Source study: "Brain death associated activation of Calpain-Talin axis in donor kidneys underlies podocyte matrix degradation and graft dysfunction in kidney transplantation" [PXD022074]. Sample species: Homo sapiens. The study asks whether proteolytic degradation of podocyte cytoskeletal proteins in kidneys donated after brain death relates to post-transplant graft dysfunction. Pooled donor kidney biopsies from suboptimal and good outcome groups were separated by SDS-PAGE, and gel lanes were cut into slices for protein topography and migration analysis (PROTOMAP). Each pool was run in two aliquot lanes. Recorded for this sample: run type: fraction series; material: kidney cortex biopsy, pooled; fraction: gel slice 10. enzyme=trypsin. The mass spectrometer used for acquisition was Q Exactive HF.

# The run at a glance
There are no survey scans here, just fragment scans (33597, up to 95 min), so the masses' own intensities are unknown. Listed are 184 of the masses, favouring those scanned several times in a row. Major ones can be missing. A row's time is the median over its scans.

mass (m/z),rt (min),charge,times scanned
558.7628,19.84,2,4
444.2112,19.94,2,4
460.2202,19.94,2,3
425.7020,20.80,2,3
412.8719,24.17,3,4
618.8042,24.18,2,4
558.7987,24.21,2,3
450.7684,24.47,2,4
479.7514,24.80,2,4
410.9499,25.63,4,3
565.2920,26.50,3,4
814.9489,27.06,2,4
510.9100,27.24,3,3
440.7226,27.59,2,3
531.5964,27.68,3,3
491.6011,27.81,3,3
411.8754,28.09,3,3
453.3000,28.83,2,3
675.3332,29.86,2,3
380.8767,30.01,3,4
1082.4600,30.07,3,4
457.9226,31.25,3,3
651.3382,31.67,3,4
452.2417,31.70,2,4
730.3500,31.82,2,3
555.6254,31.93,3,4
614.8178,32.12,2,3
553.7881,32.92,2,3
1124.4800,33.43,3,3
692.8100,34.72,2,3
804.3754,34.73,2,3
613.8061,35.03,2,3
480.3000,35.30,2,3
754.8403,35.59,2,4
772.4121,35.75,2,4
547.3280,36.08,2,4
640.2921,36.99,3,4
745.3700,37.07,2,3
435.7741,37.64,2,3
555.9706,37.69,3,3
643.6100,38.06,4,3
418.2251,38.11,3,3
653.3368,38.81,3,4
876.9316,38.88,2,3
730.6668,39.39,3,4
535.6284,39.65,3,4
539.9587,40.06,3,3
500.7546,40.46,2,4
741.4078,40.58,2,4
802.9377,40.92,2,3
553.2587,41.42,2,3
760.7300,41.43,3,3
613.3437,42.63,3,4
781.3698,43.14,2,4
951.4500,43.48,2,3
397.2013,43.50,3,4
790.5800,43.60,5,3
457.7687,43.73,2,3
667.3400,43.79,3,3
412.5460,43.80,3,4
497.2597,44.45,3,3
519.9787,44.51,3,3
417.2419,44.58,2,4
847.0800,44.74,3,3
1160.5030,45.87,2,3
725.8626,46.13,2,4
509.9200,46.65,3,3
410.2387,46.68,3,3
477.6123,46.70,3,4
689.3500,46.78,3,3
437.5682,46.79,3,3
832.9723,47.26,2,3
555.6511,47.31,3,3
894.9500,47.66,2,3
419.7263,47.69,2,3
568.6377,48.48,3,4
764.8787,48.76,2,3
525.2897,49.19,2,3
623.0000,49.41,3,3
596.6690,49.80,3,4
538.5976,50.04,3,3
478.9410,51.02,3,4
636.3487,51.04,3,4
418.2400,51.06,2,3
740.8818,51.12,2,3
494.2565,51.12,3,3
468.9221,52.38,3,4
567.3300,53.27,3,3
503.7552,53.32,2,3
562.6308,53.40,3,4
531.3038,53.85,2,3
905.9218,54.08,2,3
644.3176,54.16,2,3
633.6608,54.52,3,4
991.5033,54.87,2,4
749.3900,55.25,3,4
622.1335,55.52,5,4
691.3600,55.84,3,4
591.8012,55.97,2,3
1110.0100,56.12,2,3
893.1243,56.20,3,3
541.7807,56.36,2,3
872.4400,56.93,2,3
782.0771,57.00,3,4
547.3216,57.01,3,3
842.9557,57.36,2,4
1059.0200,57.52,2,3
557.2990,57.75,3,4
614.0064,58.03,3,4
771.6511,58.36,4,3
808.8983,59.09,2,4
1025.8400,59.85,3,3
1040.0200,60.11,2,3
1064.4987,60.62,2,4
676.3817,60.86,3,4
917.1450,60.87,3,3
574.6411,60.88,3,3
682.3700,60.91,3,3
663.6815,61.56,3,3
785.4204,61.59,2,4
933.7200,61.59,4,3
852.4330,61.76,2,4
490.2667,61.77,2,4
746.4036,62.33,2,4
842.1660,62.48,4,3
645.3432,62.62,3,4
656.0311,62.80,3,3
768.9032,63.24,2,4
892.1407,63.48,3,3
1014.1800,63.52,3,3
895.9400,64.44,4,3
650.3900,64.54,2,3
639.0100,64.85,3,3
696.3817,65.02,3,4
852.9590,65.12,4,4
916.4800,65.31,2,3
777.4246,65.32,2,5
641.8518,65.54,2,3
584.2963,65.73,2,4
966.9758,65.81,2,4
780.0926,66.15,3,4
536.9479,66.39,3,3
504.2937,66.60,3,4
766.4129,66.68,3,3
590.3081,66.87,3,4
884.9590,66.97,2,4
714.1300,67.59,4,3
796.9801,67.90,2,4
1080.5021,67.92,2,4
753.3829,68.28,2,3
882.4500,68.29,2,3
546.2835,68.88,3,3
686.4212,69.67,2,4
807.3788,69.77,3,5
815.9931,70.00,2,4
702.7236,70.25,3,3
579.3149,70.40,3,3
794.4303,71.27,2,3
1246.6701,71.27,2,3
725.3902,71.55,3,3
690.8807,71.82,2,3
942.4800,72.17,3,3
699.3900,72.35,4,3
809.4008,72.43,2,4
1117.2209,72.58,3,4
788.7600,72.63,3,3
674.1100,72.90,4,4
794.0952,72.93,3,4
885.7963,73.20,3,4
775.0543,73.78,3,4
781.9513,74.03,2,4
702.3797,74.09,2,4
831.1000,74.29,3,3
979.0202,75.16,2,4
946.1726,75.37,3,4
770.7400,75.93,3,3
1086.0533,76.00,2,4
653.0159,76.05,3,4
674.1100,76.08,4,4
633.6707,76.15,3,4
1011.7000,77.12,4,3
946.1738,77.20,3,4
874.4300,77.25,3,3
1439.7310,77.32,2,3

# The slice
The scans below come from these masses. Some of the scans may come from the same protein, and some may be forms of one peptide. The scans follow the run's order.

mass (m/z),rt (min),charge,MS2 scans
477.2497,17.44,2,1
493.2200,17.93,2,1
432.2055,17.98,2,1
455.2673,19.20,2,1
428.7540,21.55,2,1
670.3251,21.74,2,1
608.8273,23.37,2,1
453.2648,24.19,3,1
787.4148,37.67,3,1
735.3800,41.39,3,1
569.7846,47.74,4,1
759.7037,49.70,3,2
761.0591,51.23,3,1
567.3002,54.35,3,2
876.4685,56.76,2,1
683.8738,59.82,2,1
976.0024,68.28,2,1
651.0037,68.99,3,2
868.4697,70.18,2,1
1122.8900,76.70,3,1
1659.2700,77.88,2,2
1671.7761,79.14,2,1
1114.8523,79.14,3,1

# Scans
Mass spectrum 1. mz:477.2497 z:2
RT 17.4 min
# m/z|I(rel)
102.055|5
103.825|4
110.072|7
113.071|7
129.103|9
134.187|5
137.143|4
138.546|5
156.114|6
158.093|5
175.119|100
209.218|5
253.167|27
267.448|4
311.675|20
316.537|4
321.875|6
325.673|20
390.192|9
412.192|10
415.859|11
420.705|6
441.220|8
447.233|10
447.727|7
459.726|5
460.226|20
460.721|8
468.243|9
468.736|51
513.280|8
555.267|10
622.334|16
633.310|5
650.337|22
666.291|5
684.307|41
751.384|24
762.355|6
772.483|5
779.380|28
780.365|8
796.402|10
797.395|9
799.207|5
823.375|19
Interpretation: IRENHER
Confidence: 99%
Protein: Mannosyl-oligosaccharide 1,2-alpha-mannosidase IA (MAN1A1, P33908)
Fragment annotation: 102.055 = imm E, 110.072 = imm H, 158.093 = y1-NH3, 175.119 = y1, 253.167 = b2-NH3, 325.673 = b5^2+, 390.192 = b6^2+, 412.192 = y6-NH3^2+, 420.705 = y6^2+, 441.220 = y3, 468.243 = parent-H2O^2+, 468.736 = parent-NH3^2+, 513.280 = b4, 555.267 = y4, 633.310 = b5-NH3, 650.337 = b5, 666.291 = y5-H2O, 684.307 = y5, 751.384 = a6, 762.355 = b6-NH3, 779.380 = b6, 823.375 = y6-NH3

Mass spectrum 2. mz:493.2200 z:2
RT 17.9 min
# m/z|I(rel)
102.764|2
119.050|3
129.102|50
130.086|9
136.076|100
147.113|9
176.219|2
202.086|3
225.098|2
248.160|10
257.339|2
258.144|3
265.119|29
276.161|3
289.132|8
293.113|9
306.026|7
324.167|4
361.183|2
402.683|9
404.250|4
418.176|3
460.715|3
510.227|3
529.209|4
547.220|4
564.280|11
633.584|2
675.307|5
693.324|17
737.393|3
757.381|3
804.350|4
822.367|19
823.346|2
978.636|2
Interpretation: YEEC[Carbamidomethyl]KEK
Confidence: 99%
Protein: Eukaryotic peptide chain release factor GTP-binding subunit ERF3A (GSPT1, P15170) (or a close relative)
Fragment annotation: 129.102 = y1-H2O, 130.086 = y1-NH3, 136.076 = imm Y, 147.113 = y1, 258.144 = y2-H2O, 265.119 = a2, 289.132 = internal-C[Carbamidomethyl]K, 293.113 = b2, 402.683 = y6-H2O^2+, 404.250 = y3, 418.176 = internal-EC[Carbamidomethyl]K, 547.220 = internal-EEC[Carbamidomethyl]K, 564.280 = y4, 675.307 = y5-H2O, 693.324 = y5, 804.350 = y6-H2O, 822.367 = y6

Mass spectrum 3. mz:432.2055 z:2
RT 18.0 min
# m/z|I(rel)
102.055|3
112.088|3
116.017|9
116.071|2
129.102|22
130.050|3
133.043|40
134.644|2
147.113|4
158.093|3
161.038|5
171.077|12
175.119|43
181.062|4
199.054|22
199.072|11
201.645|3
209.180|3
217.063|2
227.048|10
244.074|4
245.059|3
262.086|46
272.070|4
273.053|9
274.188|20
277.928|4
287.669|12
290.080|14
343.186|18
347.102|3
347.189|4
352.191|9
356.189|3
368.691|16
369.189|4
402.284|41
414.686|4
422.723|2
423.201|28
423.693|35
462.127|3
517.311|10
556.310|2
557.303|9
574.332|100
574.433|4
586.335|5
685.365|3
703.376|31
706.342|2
Interpretation: C[Carbamidomethyl]EGDKVR
Confidence: 99%
Protein: Calpain-5 (CAPN5, O15484)
Fragment annotation: 102.055 = imm E, 112.088 = imm R-NH3, 133.043 = a1, 158.093 = y1-NH3, 175.119 = y1, 262.086 = a2, 272.070 = b2-H2O, 274.188 = y2, 287.669 = y5^2+, 290.080 = b2, 343.186 = y6-H2O^2+, 347.102 = b3, 352.191 = y6^2+, 402.284 = y3, 423.201 = parent-H2O^2+, 423.693 = parent-NH3^2+, 462.127 = b4, 517.311 = y4, 557.303 = y5-NH3, 574.332 = y5, 685.365 = y6-H2O, 703.376 = y6

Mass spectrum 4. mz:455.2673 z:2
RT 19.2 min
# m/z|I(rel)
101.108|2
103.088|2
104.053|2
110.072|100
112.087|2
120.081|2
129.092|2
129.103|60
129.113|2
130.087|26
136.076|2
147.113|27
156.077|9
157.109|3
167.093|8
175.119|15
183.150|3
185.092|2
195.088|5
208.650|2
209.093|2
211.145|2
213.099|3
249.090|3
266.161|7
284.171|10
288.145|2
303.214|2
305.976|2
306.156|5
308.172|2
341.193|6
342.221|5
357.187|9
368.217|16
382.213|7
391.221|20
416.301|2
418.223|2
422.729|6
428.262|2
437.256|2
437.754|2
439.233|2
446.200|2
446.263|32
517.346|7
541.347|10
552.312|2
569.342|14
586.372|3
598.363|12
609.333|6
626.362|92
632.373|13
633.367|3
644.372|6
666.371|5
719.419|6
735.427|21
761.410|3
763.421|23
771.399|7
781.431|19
Interpretation: RAEVLGHK
Confidence: 85%
Protein: Septin-9 (SEPTIN9, Q9UHD8)
Fragment annotation: 101.108 = imm K, 110.072 = imm H, 112.087 = imm R-NH3, 129.103 = y1-H2O, 129.113 = a1, 130.087 = y1-NH3, 147.113 = y1, 167.093 = internal-GH-CO, 195.088 = internal-GH, 266.161 = y2-H2O, 284.171 = y2, 308.172 = internal-LGH, 341.193 = y3, 357.187 = b3, 382.213 = b7^2+, 439.233 = b4-NH3, 446.263 = parent-H2O^2+, 541.347 = a5, 552.312 = b5-NH3, 569.342 = b5, 598.363 = a6, 609.333 = b6-NH3, 626.362 = b6, 735.427 = a7, 763.421 = b7

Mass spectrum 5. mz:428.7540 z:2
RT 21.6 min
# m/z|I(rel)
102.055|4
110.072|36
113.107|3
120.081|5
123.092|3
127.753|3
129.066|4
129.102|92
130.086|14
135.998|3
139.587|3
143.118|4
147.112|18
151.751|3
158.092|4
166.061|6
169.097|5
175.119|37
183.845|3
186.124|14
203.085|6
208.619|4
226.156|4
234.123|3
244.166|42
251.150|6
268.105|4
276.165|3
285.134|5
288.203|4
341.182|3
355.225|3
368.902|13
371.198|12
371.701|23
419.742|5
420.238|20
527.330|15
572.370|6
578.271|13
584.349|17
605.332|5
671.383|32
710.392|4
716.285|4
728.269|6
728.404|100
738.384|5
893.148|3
Interpretation: KGSGPAALR
Confidence: 99%
Protein: Mannosyl-oligosaccharide 1,2-alpha-mannosidase IA (MAN1A1, P33908)
Fragment annotation: 158.092 = y1-NH3, 169.097 = b2-NH3, 175.119 = y1, 186.124 = b2, 288.203 = y2, 420.238 = parent-NH3^2+, 527.330 = y5, 584.349 = y6, 671.383 = y7, 710.392 = y8-H2O, 728.404 = y8

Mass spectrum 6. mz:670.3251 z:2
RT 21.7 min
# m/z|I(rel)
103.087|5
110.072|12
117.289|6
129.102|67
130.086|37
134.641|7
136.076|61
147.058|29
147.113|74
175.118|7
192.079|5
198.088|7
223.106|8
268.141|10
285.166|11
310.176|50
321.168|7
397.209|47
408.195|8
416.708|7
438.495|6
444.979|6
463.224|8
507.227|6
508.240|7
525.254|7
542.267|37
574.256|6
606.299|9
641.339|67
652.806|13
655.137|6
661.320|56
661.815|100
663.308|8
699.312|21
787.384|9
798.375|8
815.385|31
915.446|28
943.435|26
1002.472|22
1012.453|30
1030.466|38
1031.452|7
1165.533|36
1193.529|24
Interpretation: QRQEVC[Propionamide]QSYK
Confidence: 90%
Protein: Annexin A6 (ANXA6, P08133)
Fragment annotation: 129.102 = y1-H2O, 130.086 = y1-NH3, 136.076 = imm Y, 147.113 = y1, 268.141 = b2-NH3, 285.166 = b2, 310.176 = y2, 321.168 = b5^2+, 397.209 = y3, 408.195 = b6^2+, 463.224 = b7-H2O^2+, 507.227 = b8-NH3^2+, 508.240 = y4-NH3, 542.267 = b4, 606.299 = y9^2+, 641.339 = b5, 661.320 = parent-H2O^2+, 661.815 = parent-NH3^2+, 699.312 = y5, 787.384 = a6, 798.375 = y6, 815.385 = b6, 915.446 = a7, 943.435 = b7, 1002.472 = a8, 1012.453 = b8-H2O, 1030.466 = b8, 1165.533 = a9, 1193.529 = b9

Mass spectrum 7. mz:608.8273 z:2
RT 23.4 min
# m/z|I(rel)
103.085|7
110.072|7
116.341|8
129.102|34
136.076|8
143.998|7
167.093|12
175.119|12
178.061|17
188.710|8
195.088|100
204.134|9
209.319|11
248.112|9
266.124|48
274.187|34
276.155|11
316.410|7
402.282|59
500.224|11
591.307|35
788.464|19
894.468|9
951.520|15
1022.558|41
Interpretation: GHAYAVTDVRK
Confidence: 99%
Protein: Calpain-5 (CAPN5, O15484)
Fragment annotation: 110.072 = imm H, 129.102 = y1-H2O, 136.076 = imm Y, 167.093 = a2, 195.088 = b2, 248.112 = b3-H2O, 266.124 = b3, 402.282 = y3, 500.224 = b5, 788.464 = y7, 951.520 = y8, 1022.558 = y9

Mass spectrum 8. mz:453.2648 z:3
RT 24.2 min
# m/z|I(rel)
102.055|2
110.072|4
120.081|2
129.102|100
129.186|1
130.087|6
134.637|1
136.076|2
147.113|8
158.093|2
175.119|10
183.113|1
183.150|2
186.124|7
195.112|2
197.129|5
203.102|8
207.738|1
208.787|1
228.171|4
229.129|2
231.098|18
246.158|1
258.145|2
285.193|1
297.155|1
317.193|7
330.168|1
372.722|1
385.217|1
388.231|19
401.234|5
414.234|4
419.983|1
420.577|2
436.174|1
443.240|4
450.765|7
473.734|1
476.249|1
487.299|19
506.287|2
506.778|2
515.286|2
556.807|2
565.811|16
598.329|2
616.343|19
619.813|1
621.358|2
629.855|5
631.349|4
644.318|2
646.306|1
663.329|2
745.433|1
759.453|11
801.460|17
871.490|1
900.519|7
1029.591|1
Interpretation: VKTEVGKEVAAAR
Confidence: 99%
Protein: DCC-interacting protein 13-beta (APPL2, Q8NEU8)
Fragment annotation: 102.055 = imm E, 158.093 = y1-NH3, 175.119 = y1, 186.124 = internal-GK, 203.102 = internal-TE-CO, 228.171 = b2, 229.129 = y2-NH3, 231.098 = internal-TE, 246.158 = y2, 258.145 = internal-KE, 285.193 = internal-VGK, 317.193 = y3, 330.168 = internal-TEV, 372.722 = y7^2+, 388.231 = y4, 401.234 = y8^2+, 414.234 = internal-EVGK, 450.765 = y9^2+, 487.299 = y5, 506.287 = y10-H2O^2+, 506.778 = y10-NH3^2+, 515.286 = y10^2+, 556.807 = y11-H2O^2+, 565.811 = y11^2+, 598.329 = y6-H2O, 616.343 = y6, 629.855 = y12^2+, 801.460 = y8, 871.490 = b8, 900.519 = y9

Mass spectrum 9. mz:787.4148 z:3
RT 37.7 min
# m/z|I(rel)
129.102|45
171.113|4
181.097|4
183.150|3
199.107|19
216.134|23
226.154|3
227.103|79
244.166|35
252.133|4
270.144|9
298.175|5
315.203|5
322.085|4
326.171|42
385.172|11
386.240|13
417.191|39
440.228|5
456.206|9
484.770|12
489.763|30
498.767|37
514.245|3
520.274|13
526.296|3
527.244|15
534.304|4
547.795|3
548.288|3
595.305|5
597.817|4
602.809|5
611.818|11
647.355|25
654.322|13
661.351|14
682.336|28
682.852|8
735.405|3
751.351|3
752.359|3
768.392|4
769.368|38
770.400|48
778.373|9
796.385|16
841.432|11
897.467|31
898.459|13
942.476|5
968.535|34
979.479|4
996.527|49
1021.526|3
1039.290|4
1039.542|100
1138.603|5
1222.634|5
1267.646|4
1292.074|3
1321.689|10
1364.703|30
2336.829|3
Interpretation: RMEPPASKVPEVPTAPATDAAPK
Confidence: 99%
Protein: Septin-9 (SEPTIN9, Q9UHD8)
Fragment annotation: 129.102 = y1-H2O, 171.113 = internal-PT-CO, 181.097 = internal-PT-H2O, 199.107 = internal-PT, 216.134 = internal-SK, 226.154 = y2-H2O, 227.103 = internal-EP, 244.166 = y2, 252.133 = internal-PTA-H2O, 270.144 = internal-PTA, 298.175 = y3-NH3, 315.203 = y3, 326.171 = internal-VPE, 385.172 = internal-PATD, 386.240 = y4, 417.191 = b3, 440.228 = b8-H2O^2+, 456.206 = internal-PATDA, 489.763 = b9-H2O^2+, 498.767 = b9^2+, 514.245 = b4, 520.274 = y11^2+, 527.244 = internal-PATDAA, 595.305 = internal-PEVPTA, 602.809 = b11-H2O^2+, 611.818 = b11^2+, 661.351 = b12^2+, 682.336 = b6, 682.852 = y14^2+, 751.351 = b7-H2O, 769.368 = b7, 770.400 = y8, 841.432 = y9, 897.467 = b8, 942.476 = y10, 968.535 = a9, 979.479 = b19-NH3^2+, 996.527 = b9, 1021.526 = y11-H2O, 1039.542 = y11, 1138.603 = y12, 1222.634 = b11, 1267.646 = y13, 1321.689 = b12, 1364.703 = y14

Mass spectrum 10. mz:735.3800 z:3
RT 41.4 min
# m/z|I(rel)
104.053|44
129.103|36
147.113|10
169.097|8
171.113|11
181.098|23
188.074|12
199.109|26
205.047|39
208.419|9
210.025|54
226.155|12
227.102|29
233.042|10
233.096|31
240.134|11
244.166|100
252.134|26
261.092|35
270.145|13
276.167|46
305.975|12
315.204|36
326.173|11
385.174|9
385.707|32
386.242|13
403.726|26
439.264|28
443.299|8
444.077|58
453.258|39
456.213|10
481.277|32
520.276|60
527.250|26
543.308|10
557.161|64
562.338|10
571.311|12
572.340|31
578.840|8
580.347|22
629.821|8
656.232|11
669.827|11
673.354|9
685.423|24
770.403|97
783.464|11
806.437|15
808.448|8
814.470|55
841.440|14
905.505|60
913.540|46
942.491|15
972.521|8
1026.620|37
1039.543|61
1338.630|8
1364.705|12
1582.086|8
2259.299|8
Relative to scan 9, the neutral mass is about 156.10 Da lighter. Recurring here: scan 9's y3, y4, y8, y9, y10, y11, y11^2+ and y14. Moved by the same mass: that scan's b3 to 261.092 (b2 here).
Interpretation: MEPPASKVPEVPTAPATDAAPK
Confidence: 99%
Protein: Septin-9 (SEPTIN9, Q9UHD8)
Fragment annotation: 104.053 = imm M, 129.103 = y1-H2O, 147.113 = y1, 226.155 = y2-H2O, 233.096 = a2, 240.134 = internal-APA, 244.166 = y2, 252.134 = internal-PTA-H2O, 261.092 = b2, 270.145 = internal-PTA, 315.204 = y3, 326.173 = internal-VPE, 385.174 = internal-PATD, 385.707 = y8^2+, 386.242 = y4, 456.213 = internal-PATDA, 481.277 = internal-PPASK, 520.276 = y11^2+, 527.250 = internal-PATDAA, 580.347 = internal-PPASKV, 673.354 = y7, 770.403 = y8, 841.440 = y9, 942.491 = y10, 972.521 = y20^2+, 1039.543 = y11, 1364.705 = y14

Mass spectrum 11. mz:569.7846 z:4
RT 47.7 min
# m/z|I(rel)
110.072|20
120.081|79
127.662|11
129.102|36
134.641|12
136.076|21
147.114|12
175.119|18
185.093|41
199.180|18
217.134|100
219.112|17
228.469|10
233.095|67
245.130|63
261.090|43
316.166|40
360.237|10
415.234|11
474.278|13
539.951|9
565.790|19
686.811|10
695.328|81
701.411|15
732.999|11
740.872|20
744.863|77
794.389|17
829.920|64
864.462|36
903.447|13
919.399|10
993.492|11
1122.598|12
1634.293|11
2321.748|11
Interpretation: EMIPFAVVGSDHEYQVNGKR
Confidence: 99%
Protein: Septin-9 (SEPTIN9, Q9UHD8)
Fragment annotation: 110.072 = imm H, 120.081 = imm F, 136.076 = imm Y, 175.119 = y1, 219.112 = internal-FA, 233.095 = a2, 245.130 = internal-MI, 261.090 = b2, 316.166 = internal-PFA, 360.237 = y3, 415.234 = internal-PFAV, 474.278 = y4, 565.790 = y9^2+, 686.811 = y12-NH3^2+, 695.328 = y12^2+, 701.411 = y6, 744.863 = y13^2+, 794.389 = y14^2+, 829.920 = y15^2+, 864.462 = y7, 903.447 = y16^2+

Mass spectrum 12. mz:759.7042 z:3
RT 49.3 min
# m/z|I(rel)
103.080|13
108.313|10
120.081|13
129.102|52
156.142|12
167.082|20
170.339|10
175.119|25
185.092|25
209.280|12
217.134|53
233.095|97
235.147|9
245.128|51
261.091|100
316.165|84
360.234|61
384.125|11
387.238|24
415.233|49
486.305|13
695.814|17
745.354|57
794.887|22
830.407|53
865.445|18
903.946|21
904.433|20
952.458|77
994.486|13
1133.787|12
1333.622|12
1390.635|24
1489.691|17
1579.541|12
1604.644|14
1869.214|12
Compared with scan 11, the neutral mass is about 0.98 Da heavier. Recurring here: that scan's b2, y1 and y3. Moved by the same mass, divided by the ion's charge: that scan's y7 to 865.445, y12^2+ to 695.814, y13^2+ to 745.354, y14^2+ to 794.887, y15^2+ to 830.407.
Interpretation: EMIPFAVVGSDHEYQVN[Deamidated]GKR
Confidence: 99%
Protein: Septin-9 (SEPTIN9, Q9UHD8)
Fragment annotation: 120.081 = imm F, 175.119 = y1, 217.134 = internal-PF-CO, 233.095 = a2, 245.128 = internal-PF, 261.091 = b2, 316.165 = internal-PFA, 360.234 = y3, 415.233 = internal-PFAV, 695.814 = y12^2+, 745.354 = y13^2+, 794.887 = y14^2+, 830.407 = y15^2+, 865.445 = y7, 903.946 = y16^2+, 952.458 = y17^2+, 994.486 = y8, 1333.622 = y11, 1390.635 = y12, 1489.691 = y13

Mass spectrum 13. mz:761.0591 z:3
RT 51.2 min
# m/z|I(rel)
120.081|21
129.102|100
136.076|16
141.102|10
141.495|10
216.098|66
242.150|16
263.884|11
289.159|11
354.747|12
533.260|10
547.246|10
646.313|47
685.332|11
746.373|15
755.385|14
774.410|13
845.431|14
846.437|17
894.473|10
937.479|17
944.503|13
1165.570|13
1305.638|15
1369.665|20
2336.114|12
Interpretation: EGKGENLAIGFDIYKVEENR
Confidence: 90%
Protein: Calpain-5 (CAPN5, O15484)
Fragment annotation: 120.081 = imm F, 136.076 = imm Y, 242.150 = internal-AIG, 289.159 = y2, 547.246 = y4, 646.313 = y5, 685.332 = y11^2+, 755.385 = parent-NH3^3+, 774.410 = y6, 894.473 = b9-H2O, 937.479 = y7, 1165.570 = y9, 1369.665 = y11

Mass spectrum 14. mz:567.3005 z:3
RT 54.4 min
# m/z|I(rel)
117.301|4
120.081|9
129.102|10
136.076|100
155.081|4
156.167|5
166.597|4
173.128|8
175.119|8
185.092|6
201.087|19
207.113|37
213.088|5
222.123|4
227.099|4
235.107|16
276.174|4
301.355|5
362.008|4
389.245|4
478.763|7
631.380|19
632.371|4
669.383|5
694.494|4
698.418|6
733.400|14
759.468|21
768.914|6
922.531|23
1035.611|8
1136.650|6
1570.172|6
Interpretation: YAEAETLYKEILTR
Confidence: 99%
Protein: Kinesin light chain 4 (KLC4, Q9NSK0)
Fragment annotation: 136.076 = imm Y, 175.119 = y1, 201.087 = internal-AE, 207.113 = a2, 235.107 = b2, 389.245 = y3, 631.380 = y5, 733.400 = y12^2+, 759.468 = y6, 768.914 = y13^2+, 922.531 = y7, 1035.611 = y8, 1136.650 = y9

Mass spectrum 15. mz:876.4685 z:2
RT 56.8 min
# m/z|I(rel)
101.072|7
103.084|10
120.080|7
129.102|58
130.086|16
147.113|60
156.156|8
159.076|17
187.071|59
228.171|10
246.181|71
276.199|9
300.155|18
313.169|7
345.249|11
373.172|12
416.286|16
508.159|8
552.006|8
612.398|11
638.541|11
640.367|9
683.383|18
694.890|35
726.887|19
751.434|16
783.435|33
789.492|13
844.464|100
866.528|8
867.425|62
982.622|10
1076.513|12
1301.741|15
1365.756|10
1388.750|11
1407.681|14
Interpretation: GELSGDFEKLM[Oxidation]LAVVK
Confidence: 99%
Protein: Annexin A6 (ANXA6, P08133)
Fragment annotation: 120.080 = imm F, 129.102 = y1-H2O, 130.086 = y1-NH3, 147.113 = y1, 159.076 = a2, 187.071 = b2, 228.171 = y2-H2O, 246.181 = y2, 300.155 = b3, 345.249 = y3, 373.172 = internal-LSGD, 416.286 = y4, 694.890 = y13-CH4SO^2+, 726.887 = y13^2+, 751.434 = y14-CH4SO^2+, 783.435 = y14^2+, 789.492 = y7, 844.464 = parent-CH4SO^2+, 982.622 = y9-CH4SO, 1301.741 = y12-CH4SO, 1407.681 = b13

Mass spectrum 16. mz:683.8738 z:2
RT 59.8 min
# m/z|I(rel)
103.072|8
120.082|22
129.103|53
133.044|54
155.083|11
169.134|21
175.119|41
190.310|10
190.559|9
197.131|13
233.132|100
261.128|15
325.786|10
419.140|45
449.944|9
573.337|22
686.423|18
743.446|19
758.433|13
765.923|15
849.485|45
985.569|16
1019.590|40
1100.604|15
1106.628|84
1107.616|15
Interpretation: M[Oxidation]ISGLYLGELVR
Confidence: 99%
Protein: Hexokinase HKDC1 (HKDC1, Q2TB90)
Fragment annotation: 175.119 = y1, 197.131 = b2-CH4SO, 233.132 = a2, 261.128 = b2, 573.337 = y5, 686.423 = y6, 849.485 = y7, 1019.590 = y9, 1106.628 = y10

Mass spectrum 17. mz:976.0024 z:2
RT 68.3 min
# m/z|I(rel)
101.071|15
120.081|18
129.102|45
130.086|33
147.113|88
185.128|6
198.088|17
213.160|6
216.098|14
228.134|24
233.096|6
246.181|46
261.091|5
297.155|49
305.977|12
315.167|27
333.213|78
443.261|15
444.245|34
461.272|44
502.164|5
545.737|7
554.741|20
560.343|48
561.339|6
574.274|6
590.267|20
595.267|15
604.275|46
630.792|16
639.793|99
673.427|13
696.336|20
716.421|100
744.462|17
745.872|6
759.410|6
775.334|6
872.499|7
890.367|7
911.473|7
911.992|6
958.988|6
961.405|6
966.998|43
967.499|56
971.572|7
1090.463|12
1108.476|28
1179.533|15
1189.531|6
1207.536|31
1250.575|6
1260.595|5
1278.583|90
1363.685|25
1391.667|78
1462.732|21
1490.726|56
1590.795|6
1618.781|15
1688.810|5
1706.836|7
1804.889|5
Interpretation: EMSGDVRDAFVAIVQSVK
Confidence: 99%
Protein: Annexin A6 (ANXA6, P08133)
Fragment annotation: 101.071 = imm Q, 120.081 = imm F, 129.102 = y1-H2O, 130.086 = y1-NH3, 147.113 = y1, 185.128 = internal-AI, 198.088 = internal-QS-H2O, 213.160 = internal-IV, 216.098 = internal-QS, 228.134 = internal-VQ, 233.096 = a2, 246.181 = y2, 261.091 = b2, 297.155 = internal-VQS-H2O, 315.167 = internal-VQS, 333.213 = y3, 443.261 = y4-H2O, 444.245 = y4-NH3, 461.272 = y4, 502.164 = b5-H2O, 545.737 = b10-H2O^2+, 554.741 = b10^2+, 560.343 = y5, 595.267 = b11-H2O^2+, 604.275 = b11^2+, 630.792 = b12-H2O^2+, 639.793 = b12^2+, 673.427 = y6, 696.336 = b13^2+, 716.421 = y13^2+, 744.462 = y7, 745.872 = b14^2+, 775.334 = b7, 890.367 = b8, 911.473 = y17^2+, 961.405 = b9, 966.998 = parent-H2O^2+, 967.499 = parent-NH3^2+, 1090.463 = b10-H2O, 1108.476 = b10, 1189.531 = b11-H2O, 1207.536 = b11, 1278.583 = b12, 1391.667 = b13, 1462.732 = a14, 1490.726 = b14, 1590.795 = a15, 1618.781 = b15, 1688.810 = b16-NH3, 1804.889 = b17

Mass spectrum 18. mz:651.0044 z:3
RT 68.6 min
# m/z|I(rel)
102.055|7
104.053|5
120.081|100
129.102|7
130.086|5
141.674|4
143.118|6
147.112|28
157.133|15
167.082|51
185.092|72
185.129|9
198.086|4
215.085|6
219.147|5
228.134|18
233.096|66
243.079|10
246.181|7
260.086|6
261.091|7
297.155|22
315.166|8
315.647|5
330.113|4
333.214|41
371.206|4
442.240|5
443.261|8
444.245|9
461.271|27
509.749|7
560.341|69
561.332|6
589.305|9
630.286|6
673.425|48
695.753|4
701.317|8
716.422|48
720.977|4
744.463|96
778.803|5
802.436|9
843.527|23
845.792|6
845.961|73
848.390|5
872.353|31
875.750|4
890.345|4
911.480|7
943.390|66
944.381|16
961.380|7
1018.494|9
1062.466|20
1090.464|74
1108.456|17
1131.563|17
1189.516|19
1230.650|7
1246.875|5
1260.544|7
The same neutral mass as scan 17, in a different charge state and at about the same time. Shared peaks include scan 17's y2, y3, y4, y5, y6, y7, y13^2+ and y17^2+.
Interpretation: EMSGDVRDAFVAIVQSVK
Confidence: 99%
Protein: Annexin A6 (ANXA6, P08133)
Fragment annotation: 102.055 = a1, 104.053 = imm M, 120.081 = imm F, 129.102 = y1-H2O, 130.086 = y1-NH3, 147.112 = y1, 157.133 = internal-AI-CO, 185.129 = internal-AI, 228.134 = internal-VQ, 233.096 = a2, 243.079 = b2-H2O, 246.181 = y2, 260.086 = internal-SGD, 261.091 = b2, 297.155 = internal-VQS-H2O, 315.166 = internal-VQS, 330.113 = b3-H2O, 333.214 = y3, 371.206 = internal-DVR, 442.240 = internal-VRDA, 443.261 = y4-H2O, 444.245 = y4-NH3, 461.271 = y4, 560.341 = y5, 673.425 = y6, 716.422 = y13^2+, 744.463 = y7, 802.436 = y15^2+, 843.527 = y8, 845.961 = y16^2+, 872.353 = b8-H2O, 911.480 = y17^2+, 943.390 = b9-H2O, 944.381 = b9-NH3, 1090.464 = b10-H2O, 1108.456 = b10, 1189.516 = b11-H2O

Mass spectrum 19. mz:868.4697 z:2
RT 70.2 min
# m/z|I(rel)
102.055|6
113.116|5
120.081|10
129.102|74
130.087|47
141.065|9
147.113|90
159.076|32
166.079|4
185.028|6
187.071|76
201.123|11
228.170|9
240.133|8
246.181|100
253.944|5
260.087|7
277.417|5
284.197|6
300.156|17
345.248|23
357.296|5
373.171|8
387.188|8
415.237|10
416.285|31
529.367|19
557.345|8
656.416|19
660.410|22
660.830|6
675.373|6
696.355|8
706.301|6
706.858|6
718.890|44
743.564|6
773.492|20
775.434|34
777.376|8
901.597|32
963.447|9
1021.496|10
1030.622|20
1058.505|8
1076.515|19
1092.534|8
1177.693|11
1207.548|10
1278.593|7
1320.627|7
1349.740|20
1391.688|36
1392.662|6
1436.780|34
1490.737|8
Against scan 15, this peptide measures about 16.00 Da lighter. Shared peaks include scan 15's b2, b3, y1, y2, y3 and y4. Moved by the same mass, divided by the ion's charge: scan 15's b13 to 1391.688, y7 to 773.492, y13^2+ to 718.890, y14^2+ to 775.434.
Interpretation: GELSGDFEKLMLAVVK
Confidence: 99%
Protein: Annexin A6 (ANXA6, P08133)
Fragment annotation: 102.055 = imm E, 120.081 = imm F, 129.102 = y1-H2O, 130.087 = y1-NH3, 147.113 = y1, 159.076 = a2, 187.071 = b2, 201.123 = internal-LS, 228.170 = y2-H2O, 246.181 = y2, 260.087 = internal-SGD, 284.197 = internal-LAV, 300.156 = b3, 345.248 = y3, 373.171 = internal-LSGD, 387.188 = b4, 415.237 = internal-MLAV, 416.285 = y4, 529.367 = y5, 660.410 = y6, 660.830 = b12^2+, 675.373 = y12^2+, 696.355 = b13^2+, 706.301 = b7, 718.890 = y13^2+, 773.492 = y7, 775.434 = y14^2+, 901.597 = y8, 963.447 = b9, 1030.622 = y9, 1058.505 = b10-H2O, 1076.515 = b10, 1177.693 = y10, 1207.548 = b11, 1320.627 = b12, 1349.740 = y12, 1391.688 = b13, 1436.780 = y13, 1490.737 = b14

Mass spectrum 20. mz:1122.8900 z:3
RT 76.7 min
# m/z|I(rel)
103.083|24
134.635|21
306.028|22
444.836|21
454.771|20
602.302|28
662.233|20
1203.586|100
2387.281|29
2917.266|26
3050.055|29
Interpretation: LPQLVDM[Oxidation]AAQIASGMAYVERMN[Deamidated]YVHRDLR with an M+2 precursor
Confidence: 15%
Competing matches: LPQLVDM[Oxidation]AAQIASGMAYVERMNYVHRDLR with an M+3 precursor (confidence 10%); LPQLVDMAAQIASGM[Oxidation]AYVERMNYVHRDLR with an M+3 precursor (confidence 10%); LPQLVDMAAQIASGMAYVERM[Oxidation]NYVHRDLR with an M+3 precursor (confidence 10%)
Protein: Proto-oncogene tyrosine-protein kinase Src (SRC, P12931), if the peptide is right
Fragment annotation (best match): -

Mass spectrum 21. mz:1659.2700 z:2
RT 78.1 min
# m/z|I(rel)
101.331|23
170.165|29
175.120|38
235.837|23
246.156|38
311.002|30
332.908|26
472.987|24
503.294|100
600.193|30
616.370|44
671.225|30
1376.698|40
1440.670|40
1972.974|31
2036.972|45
Interpretation: LSGGDDDAAGQFFPEAAQ[Deamidated]VAYQM[Oxidation]WELSAVAR
Confidence: 25%
Competing matches: LSGGDDDAAGQFFPEAAQVAYQ[Deamidated]M[Oxidation]WELSAVAR (confidence 25%); LSGGDDDAAGQFFPEAAQVAYQM[Oxidation]WELSAVAR with an M+1 precursor (confidence 10%)
Deamidation and a 13C precursor both add about 1 Da.
Protein: Annexin A6 (ANXA6, P08133), if the peptide is right
Fragment annotation (best match): 175.120 = y1, 246.156 = y2, 503.294 = y5, 616.370 = y6, 1376.698 = y12-CH4SO, 1972.974 = y18-CH4SO, 2036.972 = y18

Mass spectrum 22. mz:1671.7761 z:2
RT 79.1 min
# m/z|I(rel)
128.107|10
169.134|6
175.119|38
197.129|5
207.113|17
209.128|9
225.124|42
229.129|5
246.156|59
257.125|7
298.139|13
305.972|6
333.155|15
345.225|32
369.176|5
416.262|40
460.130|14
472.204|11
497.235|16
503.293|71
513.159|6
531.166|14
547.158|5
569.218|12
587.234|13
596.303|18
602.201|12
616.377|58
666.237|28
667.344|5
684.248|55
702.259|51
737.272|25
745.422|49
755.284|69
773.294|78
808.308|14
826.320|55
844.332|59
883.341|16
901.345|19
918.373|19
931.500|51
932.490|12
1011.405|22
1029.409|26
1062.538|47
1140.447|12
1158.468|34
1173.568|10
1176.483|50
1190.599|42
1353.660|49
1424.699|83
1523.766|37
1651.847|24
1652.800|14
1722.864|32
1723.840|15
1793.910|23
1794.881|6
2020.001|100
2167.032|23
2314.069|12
Interpretation: [Acetyl]-LSGGDDDAAGQFFPEAAQVAYQMWELSAVAR
Confidence: 90%
Protein: Annexin A6 (ANXA6, P08133)
Fragment annotation: 128.107 = a1, 175.119 = y1, 225.124 = b2-H2O, 229.129 = y2-NH3, 246.156 = y2, 257.125 = internal-AGQ, 298.139 = internal-PEA, 333.155 = internal-GQF, 345.225 = y3, 369.176 = internal-PEAA, 416.262 = y4, 472.204 = b5, 497.235 = internal-PEAAQ, 503.293 = y5, 569.218 = b6-H2O, 587.234 = b6, 596.303 = internal-PEAAQV, 616.377 = y6, 684.248 = b7-H2O, 702.259 = b7, 745.422 = y7, 755.284 = b8-H2O, 773.294 = b8, 826.320 = b9-H2O, 844.332 = b9, 883.341 = b10-H2O, 901.345 = b10, 931.500 = y8, 1011.405 = b11-H2O, 1029.409 = b11, 1062.538 = y9, 1158.468 = b12-H2O, 1173.568 = y10-NH3, 1176.483 = b12, 1190.599 = y10, 1353.660 = y11, 1424.699 = y12, 1523.766 = y13, 1722.864 = y15, 1793.910 = y16, 2020.001 = y18

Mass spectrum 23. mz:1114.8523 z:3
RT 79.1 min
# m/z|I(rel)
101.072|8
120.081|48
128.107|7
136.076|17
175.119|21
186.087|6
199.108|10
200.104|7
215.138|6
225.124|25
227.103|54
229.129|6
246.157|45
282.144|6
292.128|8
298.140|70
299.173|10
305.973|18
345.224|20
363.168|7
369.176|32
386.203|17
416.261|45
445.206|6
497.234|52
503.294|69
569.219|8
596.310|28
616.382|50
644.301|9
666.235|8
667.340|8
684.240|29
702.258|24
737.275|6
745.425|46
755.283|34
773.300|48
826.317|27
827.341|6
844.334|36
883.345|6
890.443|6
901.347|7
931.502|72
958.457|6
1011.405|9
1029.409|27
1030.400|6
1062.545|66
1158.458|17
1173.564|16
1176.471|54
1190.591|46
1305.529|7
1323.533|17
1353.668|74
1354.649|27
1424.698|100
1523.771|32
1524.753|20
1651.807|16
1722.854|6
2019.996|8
The same neutral mass as scan 22, in a different charge state and at about the same time. Shared peaks include scan 22's y8, y9, y10, y11, y12, y13, y15 and y18.
Interpretation: [Acetyl]-LSGGDDDAAGQFFPEAAQVAYQMWELSAVAR
Confidence: 85%
Protein: Annexin A6 (ANXA6, P08133)
Fragment annotation: 101.072 = imm Q, 120.081 = imm F, 128.107 = a1, 136.076 = imm Y, 175.119 = y1, 186.087 = internal-GQ, 199.108 = internal-PE-CO, 200.104 = internal-AQ, 215.138 = a2, 225.124 = b2-H2O, 227.103 = internal-PE, 229.129 = y2-NH3, 246.157 = y2, 282.144 = b3-H2O, 292.128 = internal-YQ, 298.140 = internal-PEA, 299.173 = internal-AQV, 345.224 = y3, 363.168 = internal-AYQ, 369.176 = internal-PEAA, 416.261 = y4, 445.206 = internal-FPEA, 497.234 = internal-PEAAQ, 503.294 = y5, 569.219 = b6-H2O, 616.382 = y6, 684.240 = b7-H2O, 702.258 = b7, 745.425 = y7, 755.283 = b8-H2O, 773.300 = b8, 826.317 = b9-H2O, 844.334 = b9, 883.345 = b10-H2O, 901.347 = b10, 931.502 = y8, 1011.405 = b11-H2O, 1029.409 = b11, 1062.545 = y9, 1158.458 = b12-H2O, 1173.564 = y10-NH3, 1176.471 = b12, 1190.591 = y10, 1305.529 = b13-H2O, 1323.533 = b13, 1353.668 = y11, 1424.698 = y12, 1523.771 = y13, 1651.807 = y14, 1722.854 = y15, 2019.996 = y18

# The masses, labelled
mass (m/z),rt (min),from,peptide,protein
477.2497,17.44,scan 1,IRENHER,MAN1A1
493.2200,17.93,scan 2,YEEC[Carbamidomethyl]KEK,GSPT1 (or a close relative)
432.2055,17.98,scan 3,C[Carbamidomethyl]EGDKVR,CAPN5
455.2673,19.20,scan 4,RAEVLGHK,SEPTIN9
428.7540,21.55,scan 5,KGSGPAALR,MAN1A1
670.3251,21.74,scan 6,QRQEVC[Propionamide]QSYK,ANXA6
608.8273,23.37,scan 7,GHAYAVTDVRK,CAPN5
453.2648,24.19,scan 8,VKTEVGKEVAAAR,APPL2
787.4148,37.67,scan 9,RMEPPASKVPEVPTAPATDAAPK,SEPTIN9
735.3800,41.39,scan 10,MEPPASKVPEVPTAPATDAAPK,SEPTIN9
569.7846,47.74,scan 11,EMIPFAVVGSDHEYQVNGKR,SEPTIN9
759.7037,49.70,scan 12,EMIPFAVVGSDHEYQVN[Deamidated]GKR,SEPTIN9
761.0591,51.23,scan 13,EGKGENLAIGFDIYKVEENR,CAPN5
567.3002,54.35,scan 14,YAEAETLYKEILTR,KLC4
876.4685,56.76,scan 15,GELSGDFEKLM[Oxidation]LAVVK,ANXA6
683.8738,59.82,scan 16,M[Oxidation]ISGLYLGELVR,HKDC1
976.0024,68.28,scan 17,EMSGDVRDAFVAIVQSVK,ANXA6
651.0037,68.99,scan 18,EMSGDVRDAFVAIVQSVK,ANXA6
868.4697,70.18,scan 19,GELSGDFEKLMLAVVK,ANXA6
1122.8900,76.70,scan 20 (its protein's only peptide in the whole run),LPQLVDM[Oxidation]AAQIASGMAYVERMN[Deamidated]YVHRDLR with an M+2 precursor (only a guess),"SRC, if the peptide is right (rests on one peptide)"
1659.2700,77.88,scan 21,LSGGDDDAAGQFFPEAAQ[Deamidated]VAYQM[Oxidation]WELSAVAR (only a guess),"ANXA6, if the peptide is right"
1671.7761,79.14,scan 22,[Acetyl]-LSGGDDDAAGQFFPEAAQVAYQMWELSAVAR,ANXA6
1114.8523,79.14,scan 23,[Acetyl]-LSGGDDDAAGQFFPEAAQVAYQMWELSAVAR,ANXA6

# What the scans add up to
- Scans 1 and 5: 2 peptides of Mannosyl-oligosaccharide 1,2-alpha-mannosidase IA (MAN1A1, P33908). These scans cover residues 29-37 and 124-130 of its 653 residues.
- Scans 3, 7 and 13: 3 peptides of Calpain-5 (CAPN5, O15484). These scans cover residues 251-261, 416-435 and 544-550 of its 640 residues.
- Scans 4, 9, 10, 11 and 12: 4 peptides of Septin-9 (SEPTIN9, Q9UHD8). These scans cover residues 134-141, 164-186 and 493-512 of its 586 residues.
- Scans 6, 15, 17, 18, 19, 22 and 23: 4 peptides of Annexin A6 (ANXA6, P08133). These scans cover residues 54-63, 232-247, 320-350 and 581-598 of its 673 residues. Scan 21 may belong here too.